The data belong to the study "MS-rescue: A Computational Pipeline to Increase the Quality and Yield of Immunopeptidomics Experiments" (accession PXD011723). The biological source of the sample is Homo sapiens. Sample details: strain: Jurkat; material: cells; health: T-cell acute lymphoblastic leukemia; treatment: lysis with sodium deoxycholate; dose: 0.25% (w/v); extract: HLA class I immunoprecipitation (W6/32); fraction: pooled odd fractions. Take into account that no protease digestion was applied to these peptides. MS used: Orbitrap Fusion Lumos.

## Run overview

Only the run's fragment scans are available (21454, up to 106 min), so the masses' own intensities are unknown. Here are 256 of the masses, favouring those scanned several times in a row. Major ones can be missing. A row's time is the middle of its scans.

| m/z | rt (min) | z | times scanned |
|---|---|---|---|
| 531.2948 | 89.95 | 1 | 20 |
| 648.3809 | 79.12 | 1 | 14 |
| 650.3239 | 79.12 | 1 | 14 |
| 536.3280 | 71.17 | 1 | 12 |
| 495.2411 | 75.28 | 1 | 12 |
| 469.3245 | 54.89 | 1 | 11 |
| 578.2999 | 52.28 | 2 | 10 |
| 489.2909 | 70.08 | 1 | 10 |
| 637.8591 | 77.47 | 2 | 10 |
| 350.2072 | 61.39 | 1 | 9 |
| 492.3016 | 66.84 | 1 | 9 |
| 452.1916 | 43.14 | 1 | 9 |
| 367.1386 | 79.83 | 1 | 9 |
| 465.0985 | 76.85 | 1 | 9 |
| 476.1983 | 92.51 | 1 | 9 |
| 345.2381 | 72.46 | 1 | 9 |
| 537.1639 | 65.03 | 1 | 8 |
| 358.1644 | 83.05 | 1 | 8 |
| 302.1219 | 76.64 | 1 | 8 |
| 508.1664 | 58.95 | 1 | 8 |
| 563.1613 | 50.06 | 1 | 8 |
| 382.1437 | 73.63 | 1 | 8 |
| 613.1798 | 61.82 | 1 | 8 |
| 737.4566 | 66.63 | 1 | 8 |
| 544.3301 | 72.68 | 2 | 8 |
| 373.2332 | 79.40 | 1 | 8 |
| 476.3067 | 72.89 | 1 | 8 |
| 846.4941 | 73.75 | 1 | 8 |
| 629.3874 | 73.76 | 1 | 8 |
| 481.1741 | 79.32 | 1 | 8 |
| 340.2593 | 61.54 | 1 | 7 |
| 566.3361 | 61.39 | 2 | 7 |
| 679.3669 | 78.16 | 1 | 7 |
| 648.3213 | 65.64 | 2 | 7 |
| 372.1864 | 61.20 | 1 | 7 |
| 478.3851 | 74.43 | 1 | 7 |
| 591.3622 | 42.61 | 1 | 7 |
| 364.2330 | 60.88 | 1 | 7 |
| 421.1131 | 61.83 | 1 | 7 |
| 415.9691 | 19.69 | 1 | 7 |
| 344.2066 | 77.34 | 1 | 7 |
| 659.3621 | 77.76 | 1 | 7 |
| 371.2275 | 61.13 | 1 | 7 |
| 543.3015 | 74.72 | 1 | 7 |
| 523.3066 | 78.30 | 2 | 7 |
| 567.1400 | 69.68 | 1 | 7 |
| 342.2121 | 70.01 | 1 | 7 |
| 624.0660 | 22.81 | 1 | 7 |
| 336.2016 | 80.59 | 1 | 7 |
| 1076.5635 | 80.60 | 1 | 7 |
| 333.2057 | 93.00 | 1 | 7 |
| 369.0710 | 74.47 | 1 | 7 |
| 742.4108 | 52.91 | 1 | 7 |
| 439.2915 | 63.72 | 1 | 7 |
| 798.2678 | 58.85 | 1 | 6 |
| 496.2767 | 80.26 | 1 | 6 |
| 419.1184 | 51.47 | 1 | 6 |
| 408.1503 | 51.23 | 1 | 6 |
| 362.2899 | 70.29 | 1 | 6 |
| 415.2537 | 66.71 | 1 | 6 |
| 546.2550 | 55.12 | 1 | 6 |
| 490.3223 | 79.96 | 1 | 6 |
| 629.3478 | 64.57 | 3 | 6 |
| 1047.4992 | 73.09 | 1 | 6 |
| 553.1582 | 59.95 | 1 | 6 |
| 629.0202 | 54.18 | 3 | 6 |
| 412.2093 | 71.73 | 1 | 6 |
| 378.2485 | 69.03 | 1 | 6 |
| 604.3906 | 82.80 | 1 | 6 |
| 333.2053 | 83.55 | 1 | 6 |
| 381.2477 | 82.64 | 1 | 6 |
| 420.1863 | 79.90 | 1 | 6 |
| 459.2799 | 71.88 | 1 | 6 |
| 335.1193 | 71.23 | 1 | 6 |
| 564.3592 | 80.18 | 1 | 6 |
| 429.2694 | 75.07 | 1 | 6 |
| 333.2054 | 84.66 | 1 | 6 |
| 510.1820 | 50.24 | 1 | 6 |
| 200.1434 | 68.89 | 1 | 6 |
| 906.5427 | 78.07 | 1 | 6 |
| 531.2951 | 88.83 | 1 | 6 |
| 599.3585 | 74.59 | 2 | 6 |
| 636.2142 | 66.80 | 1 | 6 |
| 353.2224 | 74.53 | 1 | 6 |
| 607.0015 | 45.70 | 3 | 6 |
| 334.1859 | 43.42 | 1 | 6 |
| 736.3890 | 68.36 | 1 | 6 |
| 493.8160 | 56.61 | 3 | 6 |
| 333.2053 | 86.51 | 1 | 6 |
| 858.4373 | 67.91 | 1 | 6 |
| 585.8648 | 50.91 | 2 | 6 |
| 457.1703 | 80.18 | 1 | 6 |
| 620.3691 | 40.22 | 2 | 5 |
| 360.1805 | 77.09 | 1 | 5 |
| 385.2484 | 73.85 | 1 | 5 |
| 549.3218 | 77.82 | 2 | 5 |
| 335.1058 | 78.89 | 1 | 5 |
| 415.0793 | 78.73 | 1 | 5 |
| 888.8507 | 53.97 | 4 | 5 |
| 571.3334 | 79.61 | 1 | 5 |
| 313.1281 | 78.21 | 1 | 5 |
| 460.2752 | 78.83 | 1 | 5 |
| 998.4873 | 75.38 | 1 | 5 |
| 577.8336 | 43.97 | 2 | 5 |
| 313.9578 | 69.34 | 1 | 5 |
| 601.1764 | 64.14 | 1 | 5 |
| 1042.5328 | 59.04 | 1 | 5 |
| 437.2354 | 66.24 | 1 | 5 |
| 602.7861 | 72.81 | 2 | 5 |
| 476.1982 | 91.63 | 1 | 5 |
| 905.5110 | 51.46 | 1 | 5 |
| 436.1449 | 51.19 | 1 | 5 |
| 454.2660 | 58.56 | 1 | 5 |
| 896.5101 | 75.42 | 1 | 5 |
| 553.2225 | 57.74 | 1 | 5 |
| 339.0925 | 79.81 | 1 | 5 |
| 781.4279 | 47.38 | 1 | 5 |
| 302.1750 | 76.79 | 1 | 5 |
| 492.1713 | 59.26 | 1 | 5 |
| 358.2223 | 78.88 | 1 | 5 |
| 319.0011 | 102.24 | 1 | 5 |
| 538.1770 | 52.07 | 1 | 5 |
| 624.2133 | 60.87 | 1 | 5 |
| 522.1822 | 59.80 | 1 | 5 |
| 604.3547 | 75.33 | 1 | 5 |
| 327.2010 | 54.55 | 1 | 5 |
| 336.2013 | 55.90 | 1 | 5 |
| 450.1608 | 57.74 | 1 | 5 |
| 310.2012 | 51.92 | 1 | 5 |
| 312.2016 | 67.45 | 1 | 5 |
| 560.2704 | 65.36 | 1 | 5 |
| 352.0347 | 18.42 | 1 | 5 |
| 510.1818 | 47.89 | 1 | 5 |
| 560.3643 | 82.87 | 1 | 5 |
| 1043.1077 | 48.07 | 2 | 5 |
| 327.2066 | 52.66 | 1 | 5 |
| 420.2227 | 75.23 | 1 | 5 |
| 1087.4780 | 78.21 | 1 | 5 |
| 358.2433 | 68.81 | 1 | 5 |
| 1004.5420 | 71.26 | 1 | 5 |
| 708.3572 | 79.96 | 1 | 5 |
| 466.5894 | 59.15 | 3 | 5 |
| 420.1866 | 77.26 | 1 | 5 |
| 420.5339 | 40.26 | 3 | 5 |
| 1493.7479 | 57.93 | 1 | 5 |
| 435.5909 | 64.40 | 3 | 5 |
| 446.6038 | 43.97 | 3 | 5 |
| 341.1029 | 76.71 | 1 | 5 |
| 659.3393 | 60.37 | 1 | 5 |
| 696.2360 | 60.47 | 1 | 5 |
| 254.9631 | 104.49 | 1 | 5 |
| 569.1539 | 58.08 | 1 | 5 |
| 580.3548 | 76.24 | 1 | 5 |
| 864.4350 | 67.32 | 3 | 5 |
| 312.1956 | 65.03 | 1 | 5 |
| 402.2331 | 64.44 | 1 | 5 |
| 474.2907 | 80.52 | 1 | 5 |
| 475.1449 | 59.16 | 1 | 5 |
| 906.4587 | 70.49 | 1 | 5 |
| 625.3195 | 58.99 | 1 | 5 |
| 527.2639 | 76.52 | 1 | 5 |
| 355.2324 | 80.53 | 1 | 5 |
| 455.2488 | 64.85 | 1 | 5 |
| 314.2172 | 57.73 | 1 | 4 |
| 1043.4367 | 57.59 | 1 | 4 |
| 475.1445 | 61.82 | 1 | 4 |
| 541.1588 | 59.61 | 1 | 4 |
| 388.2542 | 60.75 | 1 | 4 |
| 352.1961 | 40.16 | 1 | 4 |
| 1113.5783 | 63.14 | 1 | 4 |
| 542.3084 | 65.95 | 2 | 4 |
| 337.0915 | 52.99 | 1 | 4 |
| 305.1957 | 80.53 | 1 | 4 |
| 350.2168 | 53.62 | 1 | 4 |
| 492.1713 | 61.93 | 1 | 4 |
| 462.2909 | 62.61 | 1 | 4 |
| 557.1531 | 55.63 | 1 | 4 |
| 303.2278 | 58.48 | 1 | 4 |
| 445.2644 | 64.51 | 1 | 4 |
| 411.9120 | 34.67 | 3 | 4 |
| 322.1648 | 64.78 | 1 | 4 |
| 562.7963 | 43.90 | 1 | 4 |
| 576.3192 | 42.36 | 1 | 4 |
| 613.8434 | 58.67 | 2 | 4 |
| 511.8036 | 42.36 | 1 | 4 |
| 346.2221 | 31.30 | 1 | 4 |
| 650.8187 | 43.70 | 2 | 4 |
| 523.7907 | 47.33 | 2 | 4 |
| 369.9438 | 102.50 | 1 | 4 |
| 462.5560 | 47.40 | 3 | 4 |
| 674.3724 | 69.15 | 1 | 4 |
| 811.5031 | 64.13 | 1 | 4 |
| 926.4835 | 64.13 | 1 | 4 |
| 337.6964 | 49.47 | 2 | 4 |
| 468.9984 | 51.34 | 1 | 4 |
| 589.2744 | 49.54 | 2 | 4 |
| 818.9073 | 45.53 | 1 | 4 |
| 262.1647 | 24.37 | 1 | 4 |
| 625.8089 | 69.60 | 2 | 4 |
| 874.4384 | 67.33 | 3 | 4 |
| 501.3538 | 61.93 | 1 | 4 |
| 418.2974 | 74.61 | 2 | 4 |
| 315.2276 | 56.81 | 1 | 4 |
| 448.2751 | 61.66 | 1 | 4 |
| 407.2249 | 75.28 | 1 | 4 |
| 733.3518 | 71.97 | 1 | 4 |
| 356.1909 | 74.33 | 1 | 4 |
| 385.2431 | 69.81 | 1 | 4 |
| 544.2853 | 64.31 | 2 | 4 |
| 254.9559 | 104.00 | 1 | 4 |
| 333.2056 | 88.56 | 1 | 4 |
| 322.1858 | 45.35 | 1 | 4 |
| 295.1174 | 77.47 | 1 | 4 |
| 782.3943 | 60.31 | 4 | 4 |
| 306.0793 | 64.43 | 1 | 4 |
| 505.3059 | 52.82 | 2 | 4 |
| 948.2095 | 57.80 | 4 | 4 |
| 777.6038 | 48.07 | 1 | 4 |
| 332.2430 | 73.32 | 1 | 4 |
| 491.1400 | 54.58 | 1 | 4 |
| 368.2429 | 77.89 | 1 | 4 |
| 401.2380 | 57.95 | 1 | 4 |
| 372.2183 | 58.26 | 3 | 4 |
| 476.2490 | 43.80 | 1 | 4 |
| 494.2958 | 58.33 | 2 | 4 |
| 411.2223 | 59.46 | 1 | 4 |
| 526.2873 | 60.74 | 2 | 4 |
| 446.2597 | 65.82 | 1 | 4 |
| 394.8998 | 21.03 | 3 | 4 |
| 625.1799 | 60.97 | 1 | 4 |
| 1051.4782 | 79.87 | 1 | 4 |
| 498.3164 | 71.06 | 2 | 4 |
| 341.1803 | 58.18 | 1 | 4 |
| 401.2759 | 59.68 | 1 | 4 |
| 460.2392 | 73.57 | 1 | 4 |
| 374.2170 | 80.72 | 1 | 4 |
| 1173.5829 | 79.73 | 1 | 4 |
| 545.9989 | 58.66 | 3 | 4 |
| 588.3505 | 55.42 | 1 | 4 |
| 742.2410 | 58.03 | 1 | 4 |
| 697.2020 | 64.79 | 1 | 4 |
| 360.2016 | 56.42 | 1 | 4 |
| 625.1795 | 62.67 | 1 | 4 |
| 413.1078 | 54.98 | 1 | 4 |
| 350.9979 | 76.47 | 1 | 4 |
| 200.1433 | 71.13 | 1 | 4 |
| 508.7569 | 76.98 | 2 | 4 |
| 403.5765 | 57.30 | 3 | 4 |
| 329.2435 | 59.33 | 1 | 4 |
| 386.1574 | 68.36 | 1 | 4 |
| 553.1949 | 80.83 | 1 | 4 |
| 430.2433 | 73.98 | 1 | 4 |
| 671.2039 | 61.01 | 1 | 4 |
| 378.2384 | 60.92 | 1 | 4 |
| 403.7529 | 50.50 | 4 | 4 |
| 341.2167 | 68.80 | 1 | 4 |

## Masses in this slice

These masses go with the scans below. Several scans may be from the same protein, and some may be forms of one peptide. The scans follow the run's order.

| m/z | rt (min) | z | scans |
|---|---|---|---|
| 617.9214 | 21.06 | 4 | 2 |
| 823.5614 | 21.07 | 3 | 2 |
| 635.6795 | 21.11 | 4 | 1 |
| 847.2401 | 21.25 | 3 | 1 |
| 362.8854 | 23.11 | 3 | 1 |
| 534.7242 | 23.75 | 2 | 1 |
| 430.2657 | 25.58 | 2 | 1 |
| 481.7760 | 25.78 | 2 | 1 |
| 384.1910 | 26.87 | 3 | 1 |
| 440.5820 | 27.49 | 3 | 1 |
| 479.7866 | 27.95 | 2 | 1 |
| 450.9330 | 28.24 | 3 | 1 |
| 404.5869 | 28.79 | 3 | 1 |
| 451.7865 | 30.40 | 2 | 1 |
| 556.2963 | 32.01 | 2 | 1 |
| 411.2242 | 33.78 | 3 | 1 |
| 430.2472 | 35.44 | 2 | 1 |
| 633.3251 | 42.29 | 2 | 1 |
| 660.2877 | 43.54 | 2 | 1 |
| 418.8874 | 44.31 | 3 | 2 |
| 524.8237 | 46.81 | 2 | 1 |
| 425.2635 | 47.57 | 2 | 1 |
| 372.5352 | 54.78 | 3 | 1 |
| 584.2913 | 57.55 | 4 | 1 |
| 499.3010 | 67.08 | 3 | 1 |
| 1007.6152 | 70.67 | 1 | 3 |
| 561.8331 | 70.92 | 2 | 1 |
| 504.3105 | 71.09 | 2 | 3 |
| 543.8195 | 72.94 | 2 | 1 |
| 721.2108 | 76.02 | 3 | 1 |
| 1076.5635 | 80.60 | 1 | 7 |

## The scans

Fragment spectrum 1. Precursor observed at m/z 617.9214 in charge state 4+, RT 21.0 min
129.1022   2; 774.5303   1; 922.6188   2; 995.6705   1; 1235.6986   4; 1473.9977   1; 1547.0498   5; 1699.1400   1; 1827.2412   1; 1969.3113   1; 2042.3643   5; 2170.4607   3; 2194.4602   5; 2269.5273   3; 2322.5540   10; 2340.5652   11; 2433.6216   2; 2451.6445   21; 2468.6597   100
Ion assignments: y9 995.6705, y14 1547.0498, y19 2042.3643, y20 2170.4607, y21 2269.5273, y22 2340.5652, b9 922.6188, b14 1473.9977, b16 1699.1400, b17 1827.2412, b19 1969.3113, b21 2194.4602, b22 2322.5540, y1-H2O 129.1022, p 2468.6597
What it could be:
1. KAVKPKAAKPKVVKPKKAAPKKK (99%)
Protein: Histone H1.2 (H1-2, P16403)

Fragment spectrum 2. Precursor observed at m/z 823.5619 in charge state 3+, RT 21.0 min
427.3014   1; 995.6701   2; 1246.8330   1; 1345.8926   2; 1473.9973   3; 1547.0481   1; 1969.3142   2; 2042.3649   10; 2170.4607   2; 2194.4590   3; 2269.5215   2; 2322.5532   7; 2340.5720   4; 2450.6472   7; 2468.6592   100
The same neutral mass as scan 1, at another charge and at about the same time. Recurring here: scan 1's b21, b22, y9, y14, y19, y20, y21 and y22.
Ion assignments: y9 995.6701, y14 1547.0481, y19 2042.3649, y20 2170.4607, y21 2269.5215, y22 2340.5720, b4 427.3014, b12 1246.8330, b13 1345.8926, b14 1473.9973, b19 1969.3142, b21 2194.4590, b22 2322.5532, p 2468.6592
What it could be:
1. KAVKPKAAKPKVVKPKKAAPKKK (99%)
Protein: Histone H1.2 (H1-2, P16403)

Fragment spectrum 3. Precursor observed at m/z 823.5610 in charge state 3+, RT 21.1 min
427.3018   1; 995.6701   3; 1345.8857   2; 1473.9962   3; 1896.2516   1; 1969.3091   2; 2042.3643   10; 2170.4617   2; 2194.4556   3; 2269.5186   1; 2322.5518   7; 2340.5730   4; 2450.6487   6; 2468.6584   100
The same precursor as scan 2 and at about the same time. The peaks in common include that scan's b19, b21, b22, y9, y19, y20, y21 and y22.
Ion assignments: y9 995.6701, y19 2042.3643, y20 2170.4617, y21 2269.5186, y22 2340.5730, b4 427.3018, b14 1473.9962, b19 1969.3091, b21 2194.4556, b22 2322.5518, p 2468.6584
What it could be:
1. KAVKPKAAKPKVVKPKKAAPKKK (90%)
Protein: Histone H1.2 (H1-2, P16403)

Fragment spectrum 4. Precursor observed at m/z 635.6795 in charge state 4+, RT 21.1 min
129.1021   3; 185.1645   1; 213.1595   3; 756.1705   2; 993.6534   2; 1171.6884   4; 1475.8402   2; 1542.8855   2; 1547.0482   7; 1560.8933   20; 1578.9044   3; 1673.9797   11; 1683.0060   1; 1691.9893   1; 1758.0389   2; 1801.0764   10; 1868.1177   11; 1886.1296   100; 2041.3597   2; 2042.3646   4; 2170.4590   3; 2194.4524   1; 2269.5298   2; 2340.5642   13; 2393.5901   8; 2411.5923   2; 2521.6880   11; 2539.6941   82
Relative to scan 2, the neutral mass is about 71.03 Da heavier. The peaks in common include that scan's y14, y19, y20, y21 and y22. Shifted by that mass: that scan's b22 to 2393.5901 (b23 here).
Ion assignments: y14 1547.0482, y19 2042.3646, y20 2170.4590, y21 2269.5298, y22 2340.5642, b10 993.6534, b23 2393.5901, y1-H2O 129.1021, p 2539.6941
What it could be:
1. AKAVKPKAAKPKVVKPKKAAPKKK (90%)
Protein: Histone H1.2 (H1-2, P16403)

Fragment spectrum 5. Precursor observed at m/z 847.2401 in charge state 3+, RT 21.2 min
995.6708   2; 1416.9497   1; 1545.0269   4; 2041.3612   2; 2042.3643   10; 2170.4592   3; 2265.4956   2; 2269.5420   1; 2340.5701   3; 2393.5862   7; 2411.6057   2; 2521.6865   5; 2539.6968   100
The same neutral mass as scan 4, at another charge and at about the same time. Recurring here: that scan's b23, y19, y20, y21 and y22.
Ion assignments: y9 995.6708, y19 2042.3643, y20 2170.4592, y21 2269.5420, y22 2340.5701, b14 1416.9497, b15 1545.0269, b22 2265.4956, b23 2393.5862, p 2539.6968
What it could be:
1. AKAVKPKAAKPKVVKPKKAAPKKK (90%)
Protein: Histone H1.2 (H1-2, P16403)

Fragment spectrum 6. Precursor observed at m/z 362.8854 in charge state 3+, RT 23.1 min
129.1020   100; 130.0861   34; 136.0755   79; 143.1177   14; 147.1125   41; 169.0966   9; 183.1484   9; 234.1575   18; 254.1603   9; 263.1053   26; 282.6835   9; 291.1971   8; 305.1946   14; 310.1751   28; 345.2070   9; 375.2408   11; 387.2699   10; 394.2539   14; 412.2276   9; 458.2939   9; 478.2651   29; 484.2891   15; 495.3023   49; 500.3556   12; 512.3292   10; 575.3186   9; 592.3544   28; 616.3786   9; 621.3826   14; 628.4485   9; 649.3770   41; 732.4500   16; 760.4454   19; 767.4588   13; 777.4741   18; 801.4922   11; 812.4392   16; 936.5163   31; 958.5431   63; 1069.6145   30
Ion assignments: y1 147.1125, y2 310.1751, y4 478.2651, y5 575.3186, y8 958.5431, b4 512.3292, b5++ 305.1946, b7 777.4741, y1-H2O 129.1020, y1-NH3 130.0861, b4-NH3 495.3023, b5-NH3 592.3544, b6-NH3++ 345.2070, b7-NH3 760.4454, int PA 169.0966, Y immonium 136.0755
What it could be:
1. KVRQPPAYK (99%)
Protein: SCL-interrupting locus protein (STIL, Q15468)

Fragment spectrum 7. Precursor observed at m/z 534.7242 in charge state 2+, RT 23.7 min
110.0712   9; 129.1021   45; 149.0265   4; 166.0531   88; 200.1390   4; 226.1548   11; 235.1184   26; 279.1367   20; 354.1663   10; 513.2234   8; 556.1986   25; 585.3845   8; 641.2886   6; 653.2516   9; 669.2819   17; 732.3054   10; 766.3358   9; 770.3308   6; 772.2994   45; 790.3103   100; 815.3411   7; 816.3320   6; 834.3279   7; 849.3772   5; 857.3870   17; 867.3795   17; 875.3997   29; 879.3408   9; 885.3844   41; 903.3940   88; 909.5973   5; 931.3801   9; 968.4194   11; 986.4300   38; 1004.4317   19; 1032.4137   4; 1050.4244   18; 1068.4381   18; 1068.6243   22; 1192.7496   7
Ion assignments: y1 166.0531, y2 279.1367, y7 834.3279, y8 931.3801, b2 235.1184, b7 790.3103, b8 903.3940, y7-CH4SO 770.3308, y8-CH4SO 867.3795, b3-H2O 354.1663, b7-H2O 772.2994, b8-H2O 885.3844, a8 875.3997, p 1068.4381, int PHTDSD 653.2516, H immonium 110.0712
What it could be:
1. HPHTDSDLM(+15.99) (99%)
Protein: Lymphoid enhancer-binding factor 1 (LEF1, Q9UJU2)

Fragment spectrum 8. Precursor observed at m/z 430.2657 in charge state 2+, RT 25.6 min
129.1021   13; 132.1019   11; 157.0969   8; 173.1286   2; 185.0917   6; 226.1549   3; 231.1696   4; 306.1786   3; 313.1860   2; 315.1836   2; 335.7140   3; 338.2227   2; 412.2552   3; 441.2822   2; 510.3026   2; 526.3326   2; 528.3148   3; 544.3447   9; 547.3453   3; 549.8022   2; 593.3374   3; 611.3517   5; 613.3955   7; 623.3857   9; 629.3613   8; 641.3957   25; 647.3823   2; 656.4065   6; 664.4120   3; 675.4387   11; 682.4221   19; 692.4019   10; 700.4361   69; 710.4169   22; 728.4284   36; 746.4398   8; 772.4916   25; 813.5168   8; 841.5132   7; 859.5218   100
Ion assignments: y1 132.1019, y2 231.1696, y5 547.3453, y6 675.4387, y6++ 338.2227, y7 772.4916, b2 185.0917, b3 313.1860, b4 441.2822, b5 528.3148, b6 629.3613, b6++ 315.1836, b7 728.4284, b5-H2O 510.3026, b6-H2O 611.3517, b6-H2O++ 306.1786, b7-H2O 710.4169, a2 157.0969, a7 700.4361, p 859.5218, int PKKSTV 641.3957
What it could be:
1. SPKKSTVL (98%)
Protein: Talin-1 (TLN1, Q9Y490)

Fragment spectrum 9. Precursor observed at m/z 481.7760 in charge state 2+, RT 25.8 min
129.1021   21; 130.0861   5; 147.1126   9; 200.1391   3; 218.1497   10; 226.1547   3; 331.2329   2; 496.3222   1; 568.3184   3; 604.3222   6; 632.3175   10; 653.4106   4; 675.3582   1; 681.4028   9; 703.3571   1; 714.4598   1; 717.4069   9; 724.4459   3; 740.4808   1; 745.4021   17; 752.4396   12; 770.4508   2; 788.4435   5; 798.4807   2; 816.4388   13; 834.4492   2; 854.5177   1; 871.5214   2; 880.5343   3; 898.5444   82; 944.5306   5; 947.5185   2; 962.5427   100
Ion assignments: y1 147.1126, y2 218.1497, y3 331.2329, b6 632.3175, b7 745.4021, b8 816.4388, y1-H2O 129.1021, y1-NH3 130.0861, y2-H2O 200.1391, y7-CH4SO 740.4808, b6-CH4SO 568.3184, b7-CH4SO 681.4028, b8-CH4SO 752.4396, a6 604.3222, a7 717.4069, a8 788.4435, p 962.5427
What it could be:
1. GTM(+15.99)RGIIAK (90%)
Protein: Very long-chain specific acyl-CoA dehydrogenase, mitochondrial (ACADVL, P49748)

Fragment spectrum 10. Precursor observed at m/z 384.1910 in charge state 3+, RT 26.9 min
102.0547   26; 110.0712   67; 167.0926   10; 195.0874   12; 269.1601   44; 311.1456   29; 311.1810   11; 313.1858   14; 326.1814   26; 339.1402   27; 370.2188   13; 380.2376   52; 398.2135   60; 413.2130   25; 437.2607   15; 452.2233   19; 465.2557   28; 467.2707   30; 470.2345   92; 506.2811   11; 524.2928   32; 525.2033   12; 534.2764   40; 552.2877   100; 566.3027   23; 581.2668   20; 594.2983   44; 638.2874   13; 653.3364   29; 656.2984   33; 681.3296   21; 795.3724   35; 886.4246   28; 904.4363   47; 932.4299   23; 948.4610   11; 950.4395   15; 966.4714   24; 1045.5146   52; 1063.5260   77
Ion assignments: y4 470.2345, y9 948.4610, b7 681.3296, b9 932.4299, y4-H2O 452.2233, a7 653.3364, a9 904.4363, H immonium 110.0712
What it could be:
1. TTHLNGGHNSL (80%)
Protein: Zinc finger protein 518B (ZNF518B, Q9C0D4), if the peptide is right

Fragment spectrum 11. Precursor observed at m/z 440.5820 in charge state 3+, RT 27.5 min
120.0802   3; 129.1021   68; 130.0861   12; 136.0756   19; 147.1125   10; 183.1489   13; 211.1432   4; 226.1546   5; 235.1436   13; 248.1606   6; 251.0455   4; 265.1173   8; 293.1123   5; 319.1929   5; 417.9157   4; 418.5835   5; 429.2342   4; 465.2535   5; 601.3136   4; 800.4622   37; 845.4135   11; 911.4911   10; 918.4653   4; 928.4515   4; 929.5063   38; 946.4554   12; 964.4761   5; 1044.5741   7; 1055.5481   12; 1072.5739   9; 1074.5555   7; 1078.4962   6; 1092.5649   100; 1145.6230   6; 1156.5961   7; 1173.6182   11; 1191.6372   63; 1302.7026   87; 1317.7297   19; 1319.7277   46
Ion assignments: y1 147.1125, y2 248.1606, y7 800.4622, y8 929.5063, y8++ 465.2535, y9 1092.5649, y10 1191.6372, b9 1072.5739, b10 1173.6182, y1-H2O 129.1021, y1-NH3 130.0861, y8-H2O 911.4911, y9-H2O 1074.5555, b2-NH3 211.1432, b7-NH3 845.4135, b9-NH3 1055.5481, b10-NH3 1156.5961, a10 1145.6230, p 1319.7277, int YE-CO 265.1173, int YE 293.1123, Y immonium 136.0756
What it could be:
1. KVYEGERPLTK (99%)
Protein: Endoplasmic reticulum chaperone BiP (HSPA5, P11021)

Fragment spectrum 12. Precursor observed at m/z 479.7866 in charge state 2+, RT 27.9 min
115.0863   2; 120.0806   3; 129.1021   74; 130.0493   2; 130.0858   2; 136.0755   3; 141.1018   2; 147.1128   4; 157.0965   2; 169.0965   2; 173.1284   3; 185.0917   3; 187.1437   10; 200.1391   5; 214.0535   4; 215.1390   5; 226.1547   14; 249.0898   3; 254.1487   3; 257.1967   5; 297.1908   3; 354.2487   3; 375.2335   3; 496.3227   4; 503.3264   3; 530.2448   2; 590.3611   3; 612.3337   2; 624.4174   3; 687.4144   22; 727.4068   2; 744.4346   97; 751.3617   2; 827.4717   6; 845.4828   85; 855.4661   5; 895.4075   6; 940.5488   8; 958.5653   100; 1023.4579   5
Ion assignments: y3 375.2335, y4 503.3264, y5 590.3611, y6 687.4144, y7 744.4346, y8 845.4828, b2 215.1390, y7-NH3 727.4068, y8-H2O 827.4717, b3-H2O 254.1487, a2 187.1437, p 958.5653, int PS-CO 157.0965, int PS 185.0917
What it could be:
1. ITGPSKLSR (99%)
Protein: Nuclear receptor corepressor 1 (NCOR1, O75376)

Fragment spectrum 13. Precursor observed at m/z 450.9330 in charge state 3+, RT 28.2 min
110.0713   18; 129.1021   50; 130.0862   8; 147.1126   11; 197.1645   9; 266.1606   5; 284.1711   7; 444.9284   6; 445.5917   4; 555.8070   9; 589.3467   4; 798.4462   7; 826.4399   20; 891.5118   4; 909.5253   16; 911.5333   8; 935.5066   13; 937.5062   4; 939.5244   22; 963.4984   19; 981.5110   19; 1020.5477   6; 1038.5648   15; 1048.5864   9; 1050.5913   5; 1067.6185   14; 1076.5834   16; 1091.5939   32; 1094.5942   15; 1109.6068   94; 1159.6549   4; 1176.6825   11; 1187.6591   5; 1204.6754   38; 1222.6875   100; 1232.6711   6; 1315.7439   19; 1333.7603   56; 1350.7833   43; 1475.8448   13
Ion assignments: y1 147.1126, y2 284.1711, y8 909.5253, y9 1038.5648, y10 1109.6068, y11 1222.6875, b7 798.4462, b10 1067.6185, b11 1204.6754, y1-H2O 129.1021, y1-NH3 130.0862, y2-H2O 266.1606, y8-H2O 891.5118, y9-H2O 1020.5477, y10-H2O 1091.5939, b9-NH3 937.5062, b10-NH3 1050.5913, b11-NH3 1187.6591, a11 1176.6825, p-H2O+++ 444.9284, p 1350.7833, H immonium 110.0713
What it could be:
1. KLAEAERVGLHK (99%)
Protein: DNA topoisomerase 2-alpha (TOP2A, P11388)

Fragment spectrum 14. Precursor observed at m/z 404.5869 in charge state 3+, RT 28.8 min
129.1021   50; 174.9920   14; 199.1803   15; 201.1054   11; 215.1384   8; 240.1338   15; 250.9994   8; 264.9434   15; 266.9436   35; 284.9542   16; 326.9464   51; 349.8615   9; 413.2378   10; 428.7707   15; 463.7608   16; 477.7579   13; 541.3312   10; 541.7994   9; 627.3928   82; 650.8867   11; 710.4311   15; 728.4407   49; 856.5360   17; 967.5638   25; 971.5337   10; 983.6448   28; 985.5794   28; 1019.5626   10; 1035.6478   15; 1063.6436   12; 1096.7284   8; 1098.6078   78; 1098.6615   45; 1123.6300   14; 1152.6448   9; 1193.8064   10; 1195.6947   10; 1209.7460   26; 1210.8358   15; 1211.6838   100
Ion assignments: y5 627.3928, y6 728.4407, y7 856.5360, y7++ 428.7707, y8 985.5794, y9 1098.6615, y1-H2O 129.1021, y6-H2O 710.4311, y8-H2O 967.5638, a2 199.1803
What it could be:
1. ILEKTPNRLK (99%)
Protein: Cyclin-T1 (CCNT1, O60563) (or a close relative)

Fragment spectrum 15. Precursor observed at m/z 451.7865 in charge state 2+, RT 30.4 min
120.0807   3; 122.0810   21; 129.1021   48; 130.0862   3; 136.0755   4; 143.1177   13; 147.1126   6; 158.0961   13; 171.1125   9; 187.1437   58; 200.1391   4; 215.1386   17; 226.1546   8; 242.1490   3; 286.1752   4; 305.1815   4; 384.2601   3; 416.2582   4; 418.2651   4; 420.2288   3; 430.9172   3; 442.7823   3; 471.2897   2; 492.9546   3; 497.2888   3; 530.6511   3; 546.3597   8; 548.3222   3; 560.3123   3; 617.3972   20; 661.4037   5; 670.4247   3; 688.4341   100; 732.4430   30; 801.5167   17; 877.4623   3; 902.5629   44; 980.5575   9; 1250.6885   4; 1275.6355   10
Ion assignments: y1 147.1126, y3 305.1815, y4 418.2651, y5 546.3597, y6 617.3972, y7 688.4341, y8 801.5167, b2 215.1386, b3 286.1752, y1-H2O 129.1021, y1-NH3 130.0862, y2-H2O 200.1391, y7-H2O 670.4247, a2 187.1437, p-H2O++ 442.7823, p 902.5629, int LAAK 384.2601
What it could be:
1. TLAAKLSAK (99%)
Protein: Fanconi anemia group J protein (BRIP1, Q9BX63)

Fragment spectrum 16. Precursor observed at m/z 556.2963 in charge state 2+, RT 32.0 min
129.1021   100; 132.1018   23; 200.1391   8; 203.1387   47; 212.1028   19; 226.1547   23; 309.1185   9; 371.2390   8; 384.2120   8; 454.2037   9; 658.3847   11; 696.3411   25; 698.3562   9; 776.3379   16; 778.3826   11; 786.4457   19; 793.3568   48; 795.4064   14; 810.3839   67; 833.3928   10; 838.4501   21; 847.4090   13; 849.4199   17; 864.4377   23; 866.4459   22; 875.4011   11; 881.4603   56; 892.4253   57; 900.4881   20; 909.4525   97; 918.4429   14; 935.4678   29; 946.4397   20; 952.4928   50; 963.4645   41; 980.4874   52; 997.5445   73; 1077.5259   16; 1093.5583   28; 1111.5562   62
Ion assignments: y1 132.1018, y2 203.1387, y6 658.3847, y7 786.4457, y8 900.4881, y9 997.5445, b2 212.1028, b4 454.2037, b6 696.3411, b7 810.3839, b8 909.4525, b9 980.4874, b3-NH3 309.1185, b7-NH3 793.3568, b8-NH3 892.4253, b9-NH3 963.4645, a8 881.4603, a9 952.4928
What it could be:
1. NPNQNKNVAL (99%)
Protein: ELAV-like protein 1 (ELAVL1, Q15717)

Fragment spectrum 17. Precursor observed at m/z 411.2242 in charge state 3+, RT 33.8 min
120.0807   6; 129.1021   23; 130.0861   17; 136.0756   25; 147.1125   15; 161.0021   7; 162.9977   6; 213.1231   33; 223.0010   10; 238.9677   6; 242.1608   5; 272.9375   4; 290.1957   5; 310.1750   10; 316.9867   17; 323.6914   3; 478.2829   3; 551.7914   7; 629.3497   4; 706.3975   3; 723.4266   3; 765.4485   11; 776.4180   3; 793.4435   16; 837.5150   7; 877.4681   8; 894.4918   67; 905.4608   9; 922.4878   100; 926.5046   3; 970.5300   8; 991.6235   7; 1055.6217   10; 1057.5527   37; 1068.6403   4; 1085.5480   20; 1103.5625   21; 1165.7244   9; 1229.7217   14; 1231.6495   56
Ion assignments: y1 147.1125, y2 310.1750, b4++ 242.1608, b5++ 323.6914, b6 793.4435, b7 922.4878, b8 1085.5480, y1-H2O 129.1021, y1-NH3 130.0861, y8-H2O 1057.5527, b2-NH3++ 120.0807, b5-NH3 629.3497, b6-NH3 776.4180, a6 765.4485, a7 894.4918, p 1231.6495, Y immonium 136.0756
What it could be:
1. RVARYFEYK (99%)
Protein: Centriolar and ciliogenesis-associated protein HYLS1 (HYLS1, Q96M11)

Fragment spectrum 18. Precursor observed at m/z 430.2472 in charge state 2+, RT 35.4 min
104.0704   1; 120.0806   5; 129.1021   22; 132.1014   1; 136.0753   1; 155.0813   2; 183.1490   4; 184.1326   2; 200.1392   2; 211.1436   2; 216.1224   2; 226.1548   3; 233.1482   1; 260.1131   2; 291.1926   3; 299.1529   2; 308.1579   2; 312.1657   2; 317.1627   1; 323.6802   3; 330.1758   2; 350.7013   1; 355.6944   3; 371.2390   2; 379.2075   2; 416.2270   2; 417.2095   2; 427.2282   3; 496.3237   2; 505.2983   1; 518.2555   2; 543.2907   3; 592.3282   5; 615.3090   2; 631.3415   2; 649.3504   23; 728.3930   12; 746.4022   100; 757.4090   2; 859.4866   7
Ion assignments: y1 132.1014, y2 233.1482, y5 505.2983, y6 592.3282, y7 649.3504, y8 746.4022, b2 211.1436, b8 728.3930, y7-H2O 631.3415, b8-H2O++ 355.6944, a2 183.1490, p 859.4866, int PG 155.0813, int GSGK 330.1758, int PGSGK 427.2282
What it could be:
1. LPGSGKSTL (99%)
Protein: 2',3'-cyclic-nucleotide 3'-phosphodiesterase (CNP, P09543)

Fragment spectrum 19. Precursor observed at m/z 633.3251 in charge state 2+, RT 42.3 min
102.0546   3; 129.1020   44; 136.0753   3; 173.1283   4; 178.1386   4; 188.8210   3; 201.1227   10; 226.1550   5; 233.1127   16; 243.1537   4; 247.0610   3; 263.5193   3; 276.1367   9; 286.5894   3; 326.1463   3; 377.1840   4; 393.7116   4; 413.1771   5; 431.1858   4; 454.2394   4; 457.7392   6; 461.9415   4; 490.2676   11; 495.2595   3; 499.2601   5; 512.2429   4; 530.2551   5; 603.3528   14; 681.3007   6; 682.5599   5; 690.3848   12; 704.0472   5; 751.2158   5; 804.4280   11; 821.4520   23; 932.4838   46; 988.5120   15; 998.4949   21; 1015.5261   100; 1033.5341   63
Ion assignments: y2 233.1127, b2 276.1367, b3 377.1840, b4 490.2676, b5 603.3528, b6 690.3848, b7 804.4280, b8 932.4838, b9 1033.5341, b7-H2O++ 393.7116, b8-H2O++ 457.7392, b9-H2O 1015.5261, int LS-CO 173.1283, int LS 201.1227, int SNQT 431.1858
What it could be:
1. M(+15.99)KTILSNQTVD (98%)
Protein: Large ribosomal subunit protein uL6 (RPL9, P32969)

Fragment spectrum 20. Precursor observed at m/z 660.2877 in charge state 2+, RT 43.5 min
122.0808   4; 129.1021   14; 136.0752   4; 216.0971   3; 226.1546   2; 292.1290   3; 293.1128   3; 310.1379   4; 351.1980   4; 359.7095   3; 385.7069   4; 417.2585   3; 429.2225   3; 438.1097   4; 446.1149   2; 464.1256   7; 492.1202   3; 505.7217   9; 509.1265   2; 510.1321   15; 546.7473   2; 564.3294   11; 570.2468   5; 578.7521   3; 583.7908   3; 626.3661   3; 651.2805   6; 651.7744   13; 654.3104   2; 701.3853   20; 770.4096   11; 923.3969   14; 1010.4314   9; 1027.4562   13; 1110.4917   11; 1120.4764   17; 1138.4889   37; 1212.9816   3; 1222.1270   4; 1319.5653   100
Ion assignments: none
What it could be: no reliable match

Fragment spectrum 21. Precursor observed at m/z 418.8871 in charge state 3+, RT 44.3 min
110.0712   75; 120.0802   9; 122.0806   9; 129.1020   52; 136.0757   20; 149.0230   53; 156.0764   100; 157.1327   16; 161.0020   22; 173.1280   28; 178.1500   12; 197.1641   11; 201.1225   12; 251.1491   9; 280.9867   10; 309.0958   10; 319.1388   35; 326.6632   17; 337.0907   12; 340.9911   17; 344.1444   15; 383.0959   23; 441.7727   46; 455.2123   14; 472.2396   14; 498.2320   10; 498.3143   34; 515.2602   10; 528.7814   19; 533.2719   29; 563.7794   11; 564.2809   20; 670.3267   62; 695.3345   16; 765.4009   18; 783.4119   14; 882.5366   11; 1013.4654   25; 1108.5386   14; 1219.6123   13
Ion assignments: y1 156.0764, y2 319.1388, y4 533.2719, y5 670.3267, y6 783.4119, y8 1013.4654, y9++ 563.7794, b4 472.2396, y4-H2O 515.2602, y5-H2O++ 326.6632, y6-H2O 765.4009, y8-H2O++ 498.2320, y9-H2O 1108.5386, b4-NH3 455.2123, int LH 251.1491, int LDD 344.1444, H immonium 110.0712, Y immonium 136.0757
What it could be:
1. KLDDLHTLYH (99%)
Protein: Golgi-associated PDZ and coiled-coil motif-containing protein (GOPC, Q9HD26)

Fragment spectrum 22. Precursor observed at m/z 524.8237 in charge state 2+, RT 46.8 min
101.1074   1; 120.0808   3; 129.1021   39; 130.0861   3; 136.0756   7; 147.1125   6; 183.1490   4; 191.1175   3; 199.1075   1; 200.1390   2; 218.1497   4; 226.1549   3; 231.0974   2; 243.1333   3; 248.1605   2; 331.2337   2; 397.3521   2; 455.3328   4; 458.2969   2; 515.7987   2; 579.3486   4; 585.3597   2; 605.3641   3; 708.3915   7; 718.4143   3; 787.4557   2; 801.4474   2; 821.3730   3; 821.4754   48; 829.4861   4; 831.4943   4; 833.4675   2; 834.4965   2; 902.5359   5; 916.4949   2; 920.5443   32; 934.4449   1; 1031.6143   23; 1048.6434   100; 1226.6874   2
Ion assignments: y1 147.1125, y2 218.1497, y3 331.2337, y5 579.3486, y6 708.3915, y7 821.4754, y8 920.5443, b6 718.4143, b7 831.4943, b8 902.5359, y1-H2O 129.1021, y1-NH3 130.0861, y2-H2O 200.1390, a1 101.1074, p 1048.6434, F immonium 120.0808
What it could be:
1. KVLETFLAK (99%)
Protein: E3 ubiquitin/ISG15 ligase TRIM25 (TRIM25, Q14258)

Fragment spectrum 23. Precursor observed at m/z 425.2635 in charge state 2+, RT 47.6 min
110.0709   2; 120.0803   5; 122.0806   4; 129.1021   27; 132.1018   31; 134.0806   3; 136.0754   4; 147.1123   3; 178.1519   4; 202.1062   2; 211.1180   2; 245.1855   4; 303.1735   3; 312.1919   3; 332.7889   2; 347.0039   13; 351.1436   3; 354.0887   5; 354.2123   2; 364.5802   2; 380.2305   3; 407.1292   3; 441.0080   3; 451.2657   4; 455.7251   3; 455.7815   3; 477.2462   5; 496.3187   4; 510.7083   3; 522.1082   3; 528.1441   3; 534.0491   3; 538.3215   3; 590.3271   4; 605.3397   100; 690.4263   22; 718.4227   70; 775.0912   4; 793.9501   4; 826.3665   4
Ion assignments: y1 132.1018, y2 245.1855, b4 354.2123, b5 451.2657, b7 605.3397, b7++ 303.1735, b8 718.4227, a8 690.4263, int PAGPPG 477.2462
What it could be:
1. KPAGPPGIL (99%)
Protein: Myosin-9 (MYH9, P35579)

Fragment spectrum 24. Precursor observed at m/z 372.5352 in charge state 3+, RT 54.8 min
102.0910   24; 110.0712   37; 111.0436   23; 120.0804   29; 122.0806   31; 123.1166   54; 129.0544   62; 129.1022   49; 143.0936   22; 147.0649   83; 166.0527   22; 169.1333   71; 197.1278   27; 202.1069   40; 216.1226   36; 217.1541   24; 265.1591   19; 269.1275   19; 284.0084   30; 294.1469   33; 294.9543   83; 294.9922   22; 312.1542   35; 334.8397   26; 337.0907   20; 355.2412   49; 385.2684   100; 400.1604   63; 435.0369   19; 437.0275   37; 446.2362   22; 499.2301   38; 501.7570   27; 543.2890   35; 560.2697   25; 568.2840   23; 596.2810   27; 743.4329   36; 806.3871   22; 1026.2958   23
Ion assignments: y1 166.0527, y2 294.1469, y6 806.3871, y8++ 501.7570, y8+++ 334.8397, H immonium 110.0712, F immonium 120.0804
What it could be:
1. LPVDFHIKM(+15.99) (90%)
Protein: Lethal(3)malignant brain tumor-like protein 2 (L3MBTL2, Q969R5)

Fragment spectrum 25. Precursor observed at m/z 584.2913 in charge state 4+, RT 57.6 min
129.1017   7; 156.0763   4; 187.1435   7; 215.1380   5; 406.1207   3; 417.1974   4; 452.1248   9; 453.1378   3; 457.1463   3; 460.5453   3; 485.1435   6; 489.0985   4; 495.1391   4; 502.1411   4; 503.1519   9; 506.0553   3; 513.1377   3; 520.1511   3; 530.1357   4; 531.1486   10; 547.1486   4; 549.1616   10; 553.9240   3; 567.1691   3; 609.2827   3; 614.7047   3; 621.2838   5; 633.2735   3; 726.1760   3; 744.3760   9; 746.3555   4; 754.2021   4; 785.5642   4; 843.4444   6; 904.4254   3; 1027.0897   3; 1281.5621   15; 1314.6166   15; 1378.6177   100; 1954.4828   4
Ion assignments: y1 156.0763, y5 633.2735, y10 1281.5621, y11 1378.6177, y12++ 746.3555, b2 215.1380, b7 744.3760, b8 843.4444, y11-CH4SO 1314.6166, a2 187.1435
What it could be:
1. TILETGEVIPPM(+15.99)KEFPDQHH (90%)
Protein: NADH dehydrogenase [ubiquinone] 1 beta subcomplex subunit 6 (NDUFB6, O95139)

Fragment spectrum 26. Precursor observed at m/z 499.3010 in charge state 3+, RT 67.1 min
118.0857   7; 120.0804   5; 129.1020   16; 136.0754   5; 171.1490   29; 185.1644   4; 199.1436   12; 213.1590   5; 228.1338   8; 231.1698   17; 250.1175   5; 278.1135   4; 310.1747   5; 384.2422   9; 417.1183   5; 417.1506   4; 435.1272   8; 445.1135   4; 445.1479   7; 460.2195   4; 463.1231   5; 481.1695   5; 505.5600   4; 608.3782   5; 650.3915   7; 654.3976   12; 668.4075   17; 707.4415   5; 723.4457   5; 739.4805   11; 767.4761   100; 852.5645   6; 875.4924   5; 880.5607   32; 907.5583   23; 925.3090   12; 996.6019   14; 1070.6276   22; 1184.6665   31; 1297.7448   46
Ion assignments: y2 310.1747, y5 608.3782, y6 707.4415, y8 907.5583, y9 1070.6276, y10 1184.6665, y11 1297.7448, b2 199.1436, a2 171.1490, Y immonium 136.0754
What it could be:
1. VVINYSIVKGLKY (99%)
Protein: Ena/VASP-like protein (EVL, Q9UI08)

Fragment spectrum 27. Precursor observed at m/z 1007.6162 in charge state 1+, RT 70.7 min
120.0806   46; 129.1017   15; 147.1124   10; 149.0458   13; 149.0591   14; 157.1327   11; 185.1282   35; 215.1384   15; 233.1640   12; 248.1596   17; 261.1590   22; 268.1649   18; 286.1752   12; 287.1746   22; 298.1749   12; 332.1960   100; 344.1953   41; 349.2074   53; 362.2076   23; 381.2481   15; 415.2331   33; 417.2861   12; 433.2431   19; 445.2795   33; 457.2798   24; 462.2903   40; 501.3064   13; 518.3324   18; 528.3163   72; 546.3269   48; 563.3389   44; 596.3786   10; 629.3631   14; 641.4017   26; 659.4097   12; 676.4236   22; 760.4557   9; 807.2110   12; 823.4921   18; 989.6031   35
Ion assignments: y1 147.1124, y2 248.1596, y3 349.2074, y4 462.2903, y5 563.3389, y6 676.4236, y7 823.4921, b2 185.1282, b3 332.1960, b4 445.2795, b5 546.3269, b6 659.4097, b7 760.4557, y1-H2O 129.1017, b5-H2O 528.3163, b6-H2O 641.4017, a2 157.1327, a4 417.2861, a5 518.3324, p-H2O 989.6031, int LT 215.1384, int LF-CO 233.1640, int LF 261.1590, int FLT-H2O 344.1953, int FLT 362.2076, F immonium 120.0806
What it could be:
1. ALFLTLTTK (99%)
Protein: Cytochrome c oxidase subunit 2 (MT-CO2, P00403)

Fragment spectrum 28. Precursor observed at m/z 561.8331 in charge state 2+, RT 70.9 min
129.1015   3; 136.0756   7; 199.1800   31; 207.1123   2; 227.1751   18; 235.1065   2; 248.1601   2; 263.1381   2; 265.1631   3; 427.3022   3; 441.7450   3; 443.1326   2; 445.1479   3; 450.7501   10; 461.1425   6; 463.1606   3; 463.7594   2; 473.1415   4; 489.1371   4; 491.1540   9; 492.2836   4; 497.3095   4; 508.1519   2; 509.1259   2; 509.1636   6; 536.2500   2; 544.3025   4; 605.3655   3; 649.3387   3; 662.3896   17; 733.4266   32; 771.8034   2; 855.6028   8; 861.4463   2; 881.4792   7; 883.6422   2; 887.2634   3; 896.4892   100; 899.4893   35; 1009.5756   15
Ion assignments: y2 248.1601, y4 492.2836, y5 605.3655, y6 662.3896, y7 733.4266, y8 896.4892, y9 1009.5756, b2 227.1751, y1-H2O 129.1015, a2 199.1800, int YA-CO 207.1123, int YA 235.1065, Y immonium 136.0756
What it could be:
1. ILYAGIMLTK (99%)
Protein: Trifunctional purine biosynthetic protein adenosine-3 (GART, P22102)

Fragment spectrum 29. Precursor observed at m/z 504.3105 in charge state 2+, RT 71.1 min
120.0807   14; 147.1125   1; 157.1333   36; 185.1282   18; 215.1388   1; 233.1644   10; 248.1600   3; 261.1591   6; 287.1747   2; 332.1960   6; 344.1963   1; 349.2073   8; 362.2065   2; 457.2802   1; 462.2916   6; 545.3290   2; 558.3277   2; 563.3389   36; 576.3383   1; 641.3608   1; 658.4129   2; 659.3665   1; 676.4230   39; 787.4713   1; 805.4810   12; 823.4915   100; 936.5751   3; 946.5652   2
The same neutral mass as scan 27, in a different charge state and at about the same time. The peaks in common include that scan's b3, y1, y2, y3, y4, y5, y6 and y7.
Ion assignments: y1 147.1125, y2 248.1600, y3 349.2073, y4 462.2916, y5 563.3389, y6 676.4230, y7 823.4915, y8 936.5751, b2 185.1282, b3 332.1960, y5-H2O 545.3290, y6-H2O 658.4129, y7-H2O 805.4810, a2 157.1333, int LT 215.1388, int LF-CO 233.1644, int LF 261.1591, int FLT-H2O 344.1963, int FLT 362.2065, F immonium 120.0807
What it could be:
1. ALFLTLTTK (99%)
Protein: Cytochrome c oxidase subunit 2 (MT-CO2, P00403)

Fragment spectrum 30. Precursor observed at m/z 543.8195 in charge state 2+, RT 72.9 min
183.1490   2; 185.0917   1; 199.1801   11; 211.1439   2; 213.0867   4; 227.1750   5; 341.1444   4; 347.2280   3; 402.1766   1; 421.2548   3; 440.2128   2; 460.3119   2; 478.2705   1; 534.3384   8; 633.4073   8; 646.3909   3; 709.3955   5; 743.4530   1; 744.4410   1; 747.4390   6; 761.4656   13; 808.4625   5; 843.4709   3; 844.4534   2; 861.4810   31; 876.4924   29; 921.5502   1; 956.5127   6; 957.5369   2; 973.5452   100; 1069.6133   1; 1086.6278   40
Ion assignments: y3 421.2548, y4 534.3384, y5 633.4073, y6 761.4656, y7 876.4924, y8 973.5452, b2 211.1439, b8 921.5502, y6-NH3 744.4410, y8-NH3 956.5127, y8-H2O++ 478.2705, a2 183.1490, p 1086.6278, int PD-CO 185.0917, int PD 213.0867, int PDQ 341.1444, int PDQV 440.2128, int PDQVLR 709.3955
What it could be:
1. LPDQVLRVF (50%)
2. IPDQVIRVF (50%)
Protein: Rap guanine nucleotide exchange factor 6 (RAPGEF6, Q8TEU7) (or a close relative)
Looks chimeric with: ILNTWISLK, charge 2, m/z 544.33; its peaks: b2 227.1750, y3 347.2280, y4 460.3119, y5 646.3909, y6 747.4390, y7 861.4810

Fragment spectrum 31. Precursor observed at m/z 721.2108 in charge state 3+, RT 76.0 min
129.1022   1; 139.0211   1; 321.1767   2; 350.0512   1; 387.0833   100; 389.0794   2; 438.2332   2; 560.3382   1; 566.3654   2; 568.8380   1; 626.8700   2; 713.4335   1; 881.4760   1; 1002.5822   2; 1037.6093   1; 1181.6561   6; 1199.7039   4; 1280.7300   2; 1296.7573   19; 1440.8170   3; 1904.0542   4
Ion assignments: none
What it could be: unknown

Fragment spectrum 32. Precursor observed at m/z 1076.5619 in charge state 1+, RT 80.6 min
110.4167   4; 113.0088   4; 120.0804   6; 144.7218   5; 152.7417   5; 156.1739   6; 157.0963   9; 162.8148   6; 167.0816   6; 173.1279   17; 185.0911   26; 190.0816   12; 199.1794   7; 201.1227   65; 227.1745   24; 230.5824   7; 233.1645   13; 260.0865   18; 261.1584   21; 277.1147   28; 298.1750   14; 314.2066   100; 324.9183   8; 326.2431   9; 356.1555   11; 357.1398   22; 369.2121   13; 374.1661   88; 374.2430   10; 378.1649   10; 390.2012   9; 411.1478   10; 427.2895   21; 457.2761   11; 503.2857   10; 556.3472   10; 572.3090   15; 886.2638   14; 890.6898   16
Ion assignments: y2 190.0816, y3 277.1147, y4 374.1661, b2 201.1227, b3 314.2066, b4 427.2895, y4-H2O 356.1555, b5-H2O 556.3472, a2 173.1279, int PS-CO 157.0963, int PS-H2O 167.0816, int PS 185.0911, int LL-CO 199.1794, int LL 227.1745, int LF-CO 233.1645, int LF 261.1584, int VLL 326.2431, int LLF 374.2430, int LFE 390.2012, int LLFE 503.2857, F immonium 120.0804
What it could be:
1. TVLLFEPSNG (99%)
Protein: Ketimine reductase mu-crystallin (CRYM, Q14894)

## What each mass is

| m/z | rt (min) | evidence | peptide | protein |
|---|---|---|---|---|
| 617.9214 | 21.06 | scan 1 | KAVKPKAAKPKVVKPKKAAPKKK | H1-2 |
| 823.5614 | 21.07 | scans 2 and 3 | KAVKPKAAKPKVVKPKKAAPKKK | H1-2 |
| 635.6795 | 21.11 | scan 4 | AKAVKPKAAKPKVVKPKKAAPKKK | H1-2 |
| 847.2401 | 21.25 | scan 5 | AKAVKPKAAKPKVVKPKKAAPKKK | H1-2 |
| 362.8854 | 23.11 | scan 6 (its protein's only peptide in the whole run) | KVRQPPAYK | STIL (rests on one peptide) |
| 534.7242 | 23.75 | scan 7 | HPHTDSDLM(+15.99) | LEF1 |
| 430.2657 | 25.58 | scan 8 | SPKKSTVL | TLN1 |
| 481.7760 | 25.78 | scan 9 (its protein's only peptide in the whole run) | GTM(+15.99)RGIIAK | ACADVL (rests on one peptide) |
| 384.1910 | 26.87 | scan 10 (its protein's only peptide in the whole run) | TTHLNGGHNSL (uncertain) | ZNF518B, if the peptide is right (rests on one peptide) |
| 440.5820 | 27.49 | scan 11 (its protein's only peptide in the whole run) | KVYEGERPLTK | HSPA5 (rests on one peptide) |
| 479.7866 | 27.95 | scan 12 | ITGPSKLSR | NCOR1 |
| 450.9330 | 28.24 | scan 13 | KLAEAERVGLHK | TOP2A |
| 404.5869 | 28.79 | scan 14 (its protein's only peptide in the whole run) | ILEKTPNRLK | CCNT1 (or a close relative) (rests on one peptide) |
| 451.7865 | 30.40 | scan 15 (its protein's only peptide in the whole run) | TLAAKLSAK | BRIP1 (rests on one peptide) |
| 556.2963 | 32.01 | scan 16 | NPNQNKNVAL | ELAVL1 |
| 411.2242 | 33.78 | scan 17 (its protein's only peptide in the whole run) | RVARYFEYK | HYLS1 (rests on one peptide) |
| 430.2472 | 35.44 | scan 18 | LPGSGKSTL | CNP |
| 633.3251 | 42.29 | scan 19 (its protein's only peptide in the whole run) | M(+15.99)KTILSNQTVD | RPL9 (rests on one peptide) |
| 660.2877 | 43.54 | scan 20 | unassigned | - |
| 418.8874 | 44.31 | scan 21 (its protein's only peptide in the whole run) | KLDDLHTLYH | GOPC (rests on one peptide) |
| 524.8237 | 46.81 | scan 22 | KVLETFLAK | TRIM25 |
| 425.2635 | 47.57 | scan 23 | KPAGPPGIL | MYH9 |
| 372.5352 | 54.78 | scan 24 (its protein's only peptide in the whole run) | LPVDFHIKM(+15.99) | L3MBTL2 (rests on one peptide) |
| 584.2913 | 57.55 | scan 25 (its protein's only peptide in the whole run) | TILETGEVIPPM(+15.99)KEFPDQHH | NDUFB6 (rests on one peptide) |
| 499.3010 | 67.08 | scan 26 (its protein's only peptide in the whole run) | VVINYSIVKGLKY | EVL (rests on one peptide) |
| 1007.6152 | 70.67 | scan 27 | ALFLTLTTK | MT-CO2 |
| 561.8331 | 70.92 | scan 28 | ILYAGIMLTK | GART |
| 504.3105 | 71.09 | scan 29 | ALFLTLTTK | MT-CO2 |
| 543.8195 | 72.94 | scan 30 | LPDQVLRVF (I or L uncertain) | RAPGEF6 (or a close relative) |
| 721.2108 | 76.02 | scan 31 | unassigned | - |
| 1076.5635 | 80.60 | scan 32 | TVLLFEPSNG | CRYM |

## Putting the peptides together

- Scans 1, 2, 3, 4 and 5: 2 peptides of Histone H1.2 (H1-2, P16403). These scans cover residues 190-213 of its 213 residues.